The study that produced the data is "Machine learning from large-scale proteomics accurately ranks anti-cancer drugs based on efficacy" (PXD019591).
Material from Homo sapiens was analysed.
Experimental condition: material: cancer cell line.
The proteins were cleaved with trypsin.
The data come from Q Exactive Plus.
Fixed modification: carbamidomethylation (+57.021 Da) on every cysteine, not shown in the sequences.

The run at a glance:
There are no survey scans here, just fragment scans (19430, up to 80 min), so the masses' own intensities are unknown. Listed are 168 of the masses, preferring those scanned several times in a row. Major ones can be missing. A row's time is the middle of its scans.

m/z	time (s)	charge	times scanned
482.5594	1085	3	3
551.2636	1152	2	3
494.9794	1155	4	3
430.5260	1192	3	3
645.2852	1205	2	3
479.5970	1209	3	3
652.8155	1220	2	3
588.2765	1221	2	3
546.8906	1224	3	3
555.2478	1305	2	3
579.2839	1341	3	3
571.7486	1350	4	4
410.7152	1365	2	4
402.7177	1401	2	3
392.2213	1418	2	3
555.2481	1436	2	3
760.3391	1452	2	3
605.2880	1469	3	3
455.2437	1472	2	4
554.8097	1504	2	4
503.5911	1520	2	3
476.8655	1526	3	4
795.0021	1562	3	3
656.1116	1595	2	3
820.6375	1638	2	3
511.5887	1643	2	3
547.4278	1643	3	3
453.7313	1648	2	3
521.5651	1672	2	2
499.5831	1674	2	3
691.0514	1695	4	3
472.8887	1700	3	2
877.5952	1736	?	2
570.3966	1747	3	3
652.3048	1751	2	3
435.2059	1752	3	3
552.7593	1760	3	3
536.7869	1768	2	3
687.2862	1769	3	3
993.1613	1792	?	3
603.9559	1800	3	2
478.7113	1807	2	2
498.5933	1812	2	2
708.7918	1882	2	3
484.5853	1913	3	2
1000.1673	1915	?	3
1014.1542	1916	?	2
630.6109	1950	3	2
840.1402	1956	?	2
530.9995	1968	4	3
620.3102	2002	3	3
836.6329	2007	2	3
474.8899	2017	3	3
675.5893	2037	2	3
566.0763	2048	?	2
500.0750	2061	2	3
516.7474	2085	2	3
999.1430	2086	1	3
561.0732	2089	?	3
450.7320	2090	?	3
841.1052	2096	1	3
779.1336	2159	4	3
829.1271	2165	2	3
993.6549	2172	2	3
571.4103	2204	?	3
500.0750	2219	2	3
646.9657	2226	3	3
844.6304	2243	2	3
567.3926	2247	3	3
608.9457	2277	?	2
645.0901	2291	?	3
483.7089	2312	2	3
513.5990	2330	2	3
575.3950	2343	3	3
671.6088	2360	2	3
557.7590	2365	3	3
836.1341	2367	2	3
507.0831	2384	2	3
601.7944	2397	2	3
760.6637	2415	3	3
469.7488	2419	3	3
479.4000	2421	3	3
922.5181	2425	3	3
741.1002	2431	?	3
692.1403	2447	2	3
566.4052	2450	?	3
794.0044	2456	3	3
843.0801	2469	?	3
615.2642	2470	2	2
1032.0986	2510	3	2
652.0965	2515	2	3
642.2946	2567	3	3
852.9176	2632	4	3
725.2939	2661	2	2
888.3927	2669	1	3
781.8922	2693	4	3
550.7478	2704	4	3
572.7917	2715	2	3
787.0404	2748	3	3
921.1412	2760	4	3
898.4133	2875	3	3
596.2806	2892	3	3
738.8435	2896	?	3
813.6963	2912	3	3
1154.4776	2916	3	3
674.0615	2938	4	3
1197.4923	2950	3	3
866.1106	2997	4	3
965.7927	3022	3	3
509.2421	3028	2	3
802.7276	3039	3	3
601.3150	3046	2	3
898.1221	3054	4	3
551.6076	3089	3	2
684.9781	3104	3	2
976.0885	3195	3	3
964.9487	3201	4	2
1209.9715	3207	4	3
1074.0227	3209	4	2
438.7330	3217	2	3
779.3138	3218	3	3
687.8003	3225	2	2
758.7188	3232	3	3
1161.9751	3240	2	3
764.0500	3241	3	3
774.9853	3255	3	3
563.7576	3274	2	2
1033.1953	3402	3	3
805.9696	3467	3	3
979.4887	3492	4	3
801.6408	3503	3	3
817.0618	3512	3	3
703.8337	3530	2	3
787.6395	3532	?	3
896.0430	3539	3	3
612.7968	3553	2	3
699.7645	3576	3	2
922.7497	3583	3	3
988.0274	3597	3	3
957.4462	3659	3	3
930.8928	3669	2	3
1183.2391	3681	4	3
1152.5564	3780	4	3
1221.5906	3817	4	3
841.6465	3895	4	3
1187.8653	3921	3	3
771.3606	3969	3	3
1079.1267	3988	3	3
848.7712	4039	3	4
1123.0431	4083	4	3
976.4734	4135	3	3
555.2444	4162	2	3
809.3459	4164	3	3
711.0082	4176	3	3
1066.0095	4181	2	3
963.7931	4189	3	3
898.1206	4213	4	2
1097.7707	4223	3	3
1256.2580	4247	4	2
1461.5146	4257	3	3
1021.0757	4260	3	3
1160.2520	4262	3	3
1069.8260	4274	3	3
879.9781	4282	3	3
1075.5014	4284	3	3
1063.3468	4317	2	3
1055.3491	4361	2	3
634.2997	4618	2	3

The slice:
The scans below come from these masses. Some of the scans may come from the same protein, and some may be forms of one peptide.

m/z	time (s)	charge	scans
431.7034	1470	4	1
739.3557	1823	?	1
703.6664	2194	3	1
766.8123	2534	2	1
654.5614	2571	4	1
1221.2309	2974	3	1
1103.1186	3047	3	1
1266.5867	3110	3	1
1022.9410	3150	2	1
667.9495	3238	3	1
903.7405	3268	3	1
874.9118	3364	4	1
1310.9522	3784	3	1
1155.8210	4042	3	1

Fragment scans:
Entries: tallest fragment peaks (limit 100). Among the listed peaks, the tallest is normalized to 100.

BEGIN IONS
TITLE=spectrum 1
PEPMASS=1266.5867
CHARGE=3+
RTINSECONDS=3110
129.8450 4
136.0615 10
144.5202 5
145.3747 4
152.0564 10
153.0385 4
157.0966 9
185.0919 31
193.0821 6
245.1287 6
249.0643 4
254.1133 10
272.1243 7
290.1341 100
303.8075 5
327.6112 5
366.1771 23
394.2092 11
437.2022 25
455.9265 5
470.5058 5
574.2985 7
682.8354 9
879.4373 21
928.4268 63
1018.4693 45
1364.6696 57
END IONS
Leading candidate: VEHPNGTGVLGPHS(ph)PPAQPTPGPPDNTLQETGTFPSS (0.50); or VEHPNGT(ph)GVLGPHSPPAQPTPGPPDNTLQETGTFPSS (0.10)
Source protein: tRNA (uracil-5-)-methyltransferase homolog A (TRMT2A, Q8IZ69), if the peptide is right
Peaks accounted for, taking the likeliest candidate: {"int(GV)": 157.0966, "int(PS)": 185.0919, "y2": 193.0821, "int(FP)": 245.1287, "y3-H2O": 272.1243, "y3": 290.1341, "b3": 366.1771, "int(PPAQ)": 394.2092, "y4": 437.2022, "b14-H3PO4^2": 682.8354, "b18-H3PO4^2": 879.4373, "b18^2": 928.4268, "b20-H2O^2": 1018.4693, "b14-H3PO4": 1364.6696}

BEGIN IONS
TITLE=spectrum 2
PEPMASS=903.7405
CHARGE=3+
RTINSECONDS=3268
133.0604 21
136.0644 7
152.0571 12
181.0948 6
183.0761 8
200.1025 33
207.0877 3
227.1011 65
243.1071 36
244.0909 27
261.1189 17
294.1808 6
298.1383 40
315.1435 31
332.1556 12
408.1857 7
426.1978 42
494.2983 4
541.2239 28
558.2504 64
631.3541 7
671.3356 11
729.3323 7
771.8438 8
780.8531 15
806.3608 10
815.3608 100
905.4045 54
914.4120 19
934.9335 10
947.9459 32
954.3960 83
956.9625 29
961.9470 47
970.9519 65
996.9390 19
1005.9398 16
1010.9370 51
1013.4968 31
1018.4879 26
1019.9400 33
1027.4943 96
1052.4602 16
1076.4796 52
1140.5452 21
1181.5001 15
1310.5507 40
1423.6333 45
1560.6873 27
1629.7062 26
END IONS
Leading candidate: PTYFREEEEEIHS(ph)PTLLPEAQN (0.99)
Source protein: Protein lin-28 homolog A (LIN28A, Q9H9Z2)
Peaks accounted for: {"y1": 133.0604, "b2-H2O": 181.0948, "int(AQ)": 200.1025, "int(PE)": 227.1011, "y2-H2O": 243.1071, "y2-NH3": 244.0909, "y2": 261.1189, "int(PEA)": 298.1383, "y3": 332.1556, "int(PEAQ)": 426.1978, "y5-NH3": 541.2239, "y5": 558.2504, "y6": 671.3356, "b12-H2O^2": 771.8438, "b12^2": 780.8531, "b13-H3PO4^2": 815.3608, "b7-H2O": 905.4045, "b15-H3PO4^2": 914.4120, "b15-H2O^2": 954.3960, "b16-H3PO4^2": 970.9519, "b16-H2O^2": 1010.9370, "b16^2": 1019.9400, "b17-H3PO4^2": 1027.4943, "b8": 1052.4602, "b17^2": 1076.4796, "b19-H3PO4^2": 1140.5452, "b9": 1181.5001, "b10": 1310.5507, "b11": 1423.6333, "b12": 1560.6873, "b13-H3PO4": 1629.7062}

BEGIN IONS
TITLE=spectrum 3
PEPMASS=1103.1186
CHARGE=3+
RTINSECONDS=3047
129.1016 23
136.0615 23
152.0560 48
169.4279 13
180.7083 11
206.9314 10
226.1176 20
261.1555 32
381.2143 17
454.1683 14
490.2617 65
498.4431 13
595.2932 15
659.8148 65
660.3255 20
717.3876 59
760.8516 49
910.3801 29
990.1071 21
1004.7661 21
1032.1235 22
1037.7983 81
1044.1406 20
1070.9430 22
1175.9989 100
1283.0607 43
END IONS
Leading candidate: T(ph)PLSFTNPLHSDDS(ph)DSDERNSDGAVTQNK (0.25); or TPLS(ph)FTNPLHSDDS(ph)DSDERNSDGAVTQNK (0.10); or T(ph)PLSFTNPLHS(ph)DDSDSDERNSDGAVTQNK (0.10); or TPLSFTNPLHS(ph)DDS(ph)DSDERNSDGAVTQNK (0.10)
Source protein: Tyrosine-protein phosphatase non-receptor type 12 (PTPN12, Q05209), if the peptide is right
Peaks accounted for, taking the likeliest candidate: {"y1-H2O": 129.1016, "y2": 261.1555, "b4-H3PO4": 381.2143, "y4": 490.2617, "y11^2": 595.2932, "y12^2": 659.8148, "y7": 717.3876, "y14^2": 760.8516, "y17-H3PO4^2": 910.3801}

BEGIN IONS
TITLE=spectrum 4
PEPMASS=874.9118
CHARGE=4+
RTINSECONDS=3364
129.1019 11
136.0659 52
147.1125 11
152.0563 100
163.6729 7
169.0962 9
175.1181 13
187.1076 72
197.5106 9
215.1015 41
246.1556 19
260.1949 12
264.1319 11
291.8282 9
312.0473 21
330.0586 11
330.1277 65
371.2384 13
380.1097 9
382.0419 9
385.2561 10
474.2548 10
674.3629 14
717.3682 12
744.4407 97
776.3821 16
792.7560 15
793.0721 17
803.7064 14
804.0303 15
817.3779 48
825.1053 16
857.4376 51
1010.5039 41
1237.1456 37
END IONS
Leading candidate: DVDVSEDS(ph)PPPLPERTPESFVLASEHNTPVR (0.65); or DVDVS(ph)EDSPPPLPERTPESFVLASEHNTPVR (0.20)
Source protein: Tyrosine-protein phosphatase non-receptor type 12 (PTPN12, Q05209)
Peaks accounted for, taking the likeliest candidate: {"y1": 175.1181, "a2": 187.1076, "b2": 215.1015, "b3": 330.1277, "y3": 371.2384, "y21^3": 792.7560, "y22^3": 825.1053, "y23^3": 857.4376, "y9": 1010.5039, "y22^2": 1237.1456}

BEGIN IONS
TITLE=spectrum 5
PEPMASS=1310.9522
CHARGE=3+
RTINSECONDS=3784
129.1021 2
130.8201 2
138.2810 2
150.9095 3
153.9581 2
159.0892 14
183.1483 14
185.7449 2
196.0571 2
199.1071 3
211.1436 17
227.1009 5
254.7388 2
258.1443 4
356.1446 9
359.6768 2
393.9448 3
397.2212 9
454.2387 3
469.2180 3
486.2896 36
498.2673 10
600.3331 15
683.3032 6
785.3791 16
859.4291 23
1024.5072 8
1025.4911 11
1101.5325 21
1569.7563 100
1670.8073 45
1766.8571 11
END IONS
Leading candidate: SAGQENLETLKS(ph)PETQAPLWTPEEINQGAMNPLEK (0.40); or SAGQENLET(ph)LKSPETQAPLWTPEEINQGAMNPLEK (0.10); or S(ph)AGQENLETLKSPETQAPLWTPEEINQGAMNPLEK (0.05); or SAGQENLETLKSPET(ph)QAPLWTPEEINQGAMNPLEK (0.05)
Source protein: Nestin (NES, P48681), if the peptide is right
Peaks accounted for, taking the likeliest candidate: {"y1-H2O": 129.1021, "immonium W": 159.0892, "int(PL-CO)": 183.1483, "int(TP)": 199.1071, "int(PL)": 211.1436, "int(PE)": 227.1009, "y2-H2O": 258.1443, "int(PEE)": 356.1446, "int(PLW)": 397.2212, "y4": 486.2896, "int(PLWT)": 498.2673, "y5": 600.3331, "b7-NH3": 683.3032, "y14^2": 785.3791, "y8": 859.4291, "b10-H2O": 1025.4911, "y10": 1101.5325, "y14": 1569.7563, "y15": 1670.8073, "b17-H3PO4": 1766.8571}

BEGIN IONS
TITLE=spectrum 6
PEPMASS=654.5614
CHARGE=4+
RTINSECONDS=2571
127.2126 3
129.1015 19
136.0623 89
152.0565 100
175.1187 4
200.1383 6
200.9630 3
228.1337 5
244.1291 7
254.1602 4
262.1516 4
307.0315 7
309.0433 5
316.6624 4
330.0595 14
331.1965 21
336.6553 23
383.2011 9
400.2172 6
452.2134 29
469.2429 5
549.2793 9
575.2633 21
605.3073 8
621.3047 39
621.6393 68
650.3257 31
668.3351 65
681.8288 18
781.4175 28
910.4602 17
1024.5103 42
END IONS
Leading candidate: RPEPSTLENITDDKYATVSS(ph)PSK (0.80); or RPEPSTLENITDDKYATVS(ph)SPSK (0.05)
Source protein: OTU domain-containing protein 4 (OTUD4, Q01804)
Peaks accounted for, taking the likeliest candidate: {"y1-H2O": 129.1015, "y5-H3PO4^2": 244.1291, "b2": 254.1602, "y3": 331.1965, "b3": 383.2011, "y4-H3PO4": 400.2172, "b5-H2O": 549.2793, "b6-H2O": 650.3257, "b6": 668.3351, "b7": 781.4175, "b8": 910.4602, "b9": 1024.5103}

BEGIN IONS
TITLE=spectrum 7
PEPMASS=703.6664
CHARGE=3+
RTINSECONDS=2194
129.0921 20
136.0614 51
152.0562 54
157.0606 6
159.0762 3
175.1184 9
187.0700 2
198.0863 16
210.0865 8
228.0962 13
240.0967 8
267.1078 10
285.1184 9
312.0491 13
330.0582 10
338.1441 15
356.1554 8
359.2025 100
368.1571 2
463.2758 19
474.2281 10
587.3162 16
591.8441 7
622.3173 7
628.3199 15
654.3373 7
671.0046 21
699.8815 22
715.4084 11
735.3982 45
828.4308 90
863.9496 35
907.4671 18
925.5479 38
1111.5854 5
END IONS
Leading candidate: GAS(ph)SAGEASEKEPLKLDPSR (0.95)
Source protein: Splicing regulator ARVCF (ARVCF, O00192)
Peaks accounted for: {"int(SA)": 159.0762, "y1": 175.1184, "int(GE)": 187.0700, "b3-H3PO4": 198.0863, "b4-H3PO4": 285.1184, "b5-H3PO4": 356.1554, "y3": 359.2025, "y8^2": 463.2758, "y4": 474.2281, "y5": 587.3162, "y10^2": 591.8441, "precursor-H3PO4^3": 671.0046, "y12^2": 699.8815, "y6": 715.4084, "y13^2": 735.3982, "y15^2": 828.4308, "y16^2": 863.9496, "y17^2": 907.4671, "y8": 925.5479}

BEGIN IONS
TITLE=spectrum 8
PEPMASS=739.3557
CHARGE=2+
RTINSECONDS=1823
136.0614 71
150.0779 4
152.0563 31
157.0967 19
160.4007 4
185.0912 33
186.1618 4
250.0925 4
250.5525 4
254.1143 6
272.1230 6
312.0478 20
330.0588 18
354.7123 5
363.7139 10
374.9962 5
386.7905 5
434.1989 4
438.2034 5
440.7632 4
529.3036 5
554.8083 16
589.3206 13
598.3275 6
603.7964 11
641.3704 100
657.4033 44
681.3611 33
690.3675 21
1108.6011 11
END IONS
Leading candidate: SPSPSPTS(ph)PGSLRK (0.70); or SPSPS(ph)PTSPGSLRK (0.15)
Source protein: Serine/threonine-protein kinase DCLK1 (DCLK1, O15075)
Peaks accounted for, taking the likeliest candidate: {"a2": 157.0967, "b2": 185.0912, "b3-H2O": 254.1143, "b3": 272.1230, "y7-H3PO4^2": 363.7139, "b5-H2O": 438.2034, "y11-H3PO4^2": 554.8083, "y12-H3PO4^2": 598.3275, "y11^2": 603.7964, "y6": 657.4033, "precursor-H3PO4^2": 690.3675, "y11-H3PO4": 1108.6011}

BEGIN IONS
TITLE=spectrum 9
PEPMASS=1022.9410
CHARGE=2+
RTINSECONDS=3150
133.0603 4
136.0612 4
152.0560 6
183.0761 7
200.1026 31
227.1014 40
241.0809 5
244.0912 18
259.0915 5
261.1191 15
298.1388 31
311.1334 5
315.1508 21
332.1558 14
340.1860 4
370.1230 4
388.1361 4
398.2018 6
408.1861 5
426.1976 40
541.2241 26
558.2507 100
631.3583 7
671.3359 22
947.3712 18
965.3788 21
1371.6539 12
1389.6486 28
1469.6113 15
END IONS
Against scan 2, the neutral mass is about 664.33 Da lighter. Recurring here: scan 2's y1, y2, y3, y5 and y6. Moved by the same mass: that scan's b8 to 388.1361 (b3 here).
Leading candidate: EEEEEIHS(ph)PTLLPEAQN (0.95); or EEEEEIHSPT(ph)LLPEAQN (0.05)
Source protein: Protein lin-28 homolog A (LIN28A, Q9H9Z2)
Peaks accounted for, taking the likeliest candidate: {"y1": 133.0603, "int(AQ)": 200.1026, "int(PE)": 227.1014, "b2-H2O": 241.0809, "y2-NH3": 244.0912, "b2": 259.0915, "y2": 261.1191, "int(PEA)": 298.1388, "y3": 332.1558, "int(LPE)": 340.1860, "b3-H2O": 370.1230, "b3": 388.1361, "int(PEAQ)": 426.1976, "y5-NH3": 541.2241, "y5": 558.2507, "y6": 671.3359, "b8-H3PO4": 965.3788, "b12-H3PO4": 1389.6486, "b12-H2O": 1469.6113}

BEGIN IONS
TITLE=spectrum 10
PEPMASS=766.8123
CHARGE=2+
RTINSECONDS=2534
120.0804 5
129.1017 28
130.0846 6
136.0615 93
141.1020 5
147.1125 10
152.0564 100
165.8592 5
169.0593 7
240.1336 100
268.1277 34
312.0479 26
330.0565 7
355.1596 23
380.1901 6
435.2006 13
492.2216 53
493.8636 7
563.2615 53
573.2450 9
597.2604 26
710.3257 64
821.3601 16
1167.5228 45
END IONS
Leading candidate: (ac)-GS(ph)VSNQQFAGGCAK (0.95)
Source protein: Protein lin-28 homolog A (LIN28A, Q9H9Z2)
Peaks accounted for: {"immonium F": 120.0804, "y1-H2O": 129.1017, "y1-NH3": 130.0846, "y1": 147.1125, "b2-H3PO4": 169.0593, "b3-H3PO4": 268.1277, "b4-H3PO4": 355.1596, "y4": 435.2006, "y5": 492.2216, "y6": 563.2615, "b6-H3PO4": 597.2604, "y7": 710.3257, "y8-NH3": 821.3601, "y11": 1167.5228}

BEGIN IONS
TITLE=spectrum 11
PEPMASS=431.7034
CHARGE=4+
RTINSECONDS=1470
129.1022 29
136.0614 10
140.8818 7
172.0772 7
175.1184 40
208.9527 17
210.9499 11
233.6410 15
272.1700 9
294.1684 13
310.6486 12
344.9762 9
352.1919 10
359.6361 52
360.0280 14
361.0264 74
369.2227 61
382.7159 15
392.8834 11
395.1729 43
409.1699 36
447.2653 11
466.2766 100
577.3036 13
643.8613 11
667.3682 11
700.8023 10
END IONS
Leading candidate: RHS(ph)EQVAN(deam)GPTPPPR (0.90)
Source protein: Protein FAM83G (FAM83G, A6ND36)
Peaks accounted for: {"y1": 175.1184, "y4^2": 233.6410, "y2": 272.1700, "b2": 294.1684, "b5-H3PO4^2": 310.6486, "y3-NH3": 352.1919, "b5^2": 359.6361, "y3": 369.2227, "b6^2": 409.1699, "y4": 466.2766}

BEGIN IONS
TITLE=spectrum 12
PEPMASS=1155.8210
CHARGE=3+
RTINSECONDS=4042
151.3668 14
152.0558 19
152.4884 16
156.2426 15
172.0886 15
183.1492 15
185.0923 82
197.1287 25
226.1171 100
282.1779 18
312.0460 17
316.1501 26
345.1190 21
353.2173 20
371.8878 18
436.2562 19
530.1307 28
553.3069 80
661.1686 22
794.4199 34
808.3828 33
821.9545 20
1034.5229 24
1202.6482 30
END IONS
Leading candidate: VDTFPQPLAAPQCHTLLAPEMEDNEMSCS(ph)P (0.60)
Source protein: tRNA (cytidine(32)/guanosine(34)-2'-O)-methyltransferase (FTSJ1, Q9UET6), if the peptide is right
Peaks accounted for: {"y2-H3PO4": 185.0923, "b3": 316.1501, "y3-H3PO4": 345.1190, "int(PLAA)": 353.2173, "int(PQPL)": 436.2562, "y4": 530.1307, "y5": 661.1686}

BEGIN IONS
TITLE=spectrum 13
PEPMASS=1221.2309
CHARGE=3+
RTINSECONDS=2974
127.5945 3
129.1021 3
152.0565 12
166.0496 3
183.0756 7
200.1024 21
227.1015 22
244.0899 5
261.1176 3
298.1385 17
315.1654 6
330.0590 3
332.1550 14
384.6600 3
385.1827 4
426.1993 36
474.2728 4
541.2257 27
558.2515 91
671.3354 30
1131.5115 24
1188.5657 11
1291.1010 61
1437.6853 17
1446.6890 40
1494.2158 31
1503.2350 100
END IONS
Against scan 2, the neutral mass is about 952.47 Da heavier. Shared peaks include scan 2's y2, y3, y5 and y6.
Leading candidate: AQQGPSAQGKPTYFREEEEEIHS(ph)PTLLPEAQN (0.50); or AQQGPSAQGKPTYFREEEEEIHSPT(ph)LLPEAQN (0.05)
Source protein: Protein lin-28 homolog A (LIN28A, Q9H9Z2), if the peptide is right
Peaks accounted for, taking the likeliest candidate: {"b2-NH3": 183.0756, "b2": 200.1024, "y2-NH3": 244.0899, "y2": 261.1176, "int(PEA)": 298.1385, "y3": 332.1550, "b4": 385.1827, "int(PEAQ)": 426.1993, "y5-NH3": 541.2257, "y5": 558.2515, "y6": 671.3354, "y10-H2O": 1131.5115, "b21^2": 1188.5657}

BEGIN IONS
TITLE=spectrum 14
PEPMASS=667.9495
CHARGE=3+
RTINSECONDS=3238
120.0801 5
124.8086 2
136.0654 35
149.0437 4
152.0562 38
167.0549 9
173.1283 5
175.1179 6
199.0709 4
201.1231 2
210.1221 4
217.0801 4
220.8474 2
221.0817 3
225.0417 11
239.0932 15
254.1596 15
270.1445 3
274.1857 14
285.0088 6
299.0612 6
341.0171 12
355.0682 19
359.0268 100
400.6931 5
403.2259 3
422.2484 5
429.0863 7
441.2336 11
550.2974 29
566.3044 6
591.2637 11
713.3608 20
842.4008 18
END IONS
Leading candidate: RPS(ph)VASSVS(ph)EEYFEVR (0.45); or RPS(ph)VASS(ph)VSEEYFEVR (0.30); or RPS(ph)VAS(ph)SVSEEYFEVR (0.20)
Source protein: Protein FAM83G (FAM83G, A6ND36)
Peaks accounted for, taking the likeliest candidate: {"immonium F": 120.0801, "y1": 175.1179, "b2": 254.1596, "y2": 274.1857, "y3": 403.2259, "b4-H3PO4": 422.2484, "y4": 550.2974, "b5": 591.2637, "y5": 713.3608, "y6": 842.4008}

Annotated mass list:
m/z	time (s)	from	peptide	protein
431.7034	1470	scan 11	RHS(ph)EQVAN(deam)GPTPPPR	FAM83G
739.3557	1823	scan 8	SPSPSPTS(ph)PGSLRK (site uncertain)	DCLK1
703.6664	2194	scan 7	GAS(ph)SAGEASEKEPLKLDPSR	ARVCF
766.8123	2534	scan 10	(ac)-GS(ph)VSNQQFAGGCAK	LIN28A
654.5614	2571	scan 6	RPEPSTLENITDDKYATVSS(ph)PSK (site uncertain)	OTUD4
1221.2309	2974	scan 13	AQQGPSAQGKPTYFREEEEEIHS(ph)PTLLPEAQN (uncertain)	LIN28A, if the peptide is right
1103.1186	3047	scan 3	T(ph)PLSFTNPLHSDDS(ph)DSDERNSDGAVTQNK (only a guess)	PTPN12, if the peptide is right
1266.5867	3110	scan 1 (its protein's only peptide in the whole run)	VEHPNGTGVLGPHS(ph)PPAQPTPGPPDNTLQETGTFPSS (only a guess)	TRMT2A, if the peptide is right (rests on one peptide)
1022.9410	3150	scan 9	EEEEEIHS(ph)PTLLPEAQN (site uncertain)	LIN28A
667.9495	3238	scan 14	RPS(ph)VASSVS(ph)EEYFEVR (site uncertain)	FAM83G
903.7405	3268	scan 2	PTYFREEEEEIHS(ph)PTLLPEAQN	LIN28A
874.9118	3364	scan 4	DVDVSEDS(ph)PPPLPERTPESFVLASEHNTPVR (site uncertain)	PTPN12
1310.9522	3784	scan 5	SAGQENLETLKS(ph)PETQAPLWTPEEINQGAMNPLEK (only a guess)	NES, if the peptide is right
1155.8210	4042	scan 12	VDTFPQPLAAPQCHTLLAPEMEDNEMSCS(ph)P (uncertain)	FTSJ1, if the peptide is right

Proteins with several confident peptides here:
- Scans 2, 9 and 10: 3 peptides of Protein lin-28 homolog A (LIN28A, Q9H9Z2). These scans cover residues 2-15 and 188-209 of its 209 residues. Scan 13 may belong here too.
- Scans 11 and 14: 2 peptides of Protein FAM83G (FAM83G, A6ND36). These scans cover residues 608-623 and 632-646 of its 823 residues.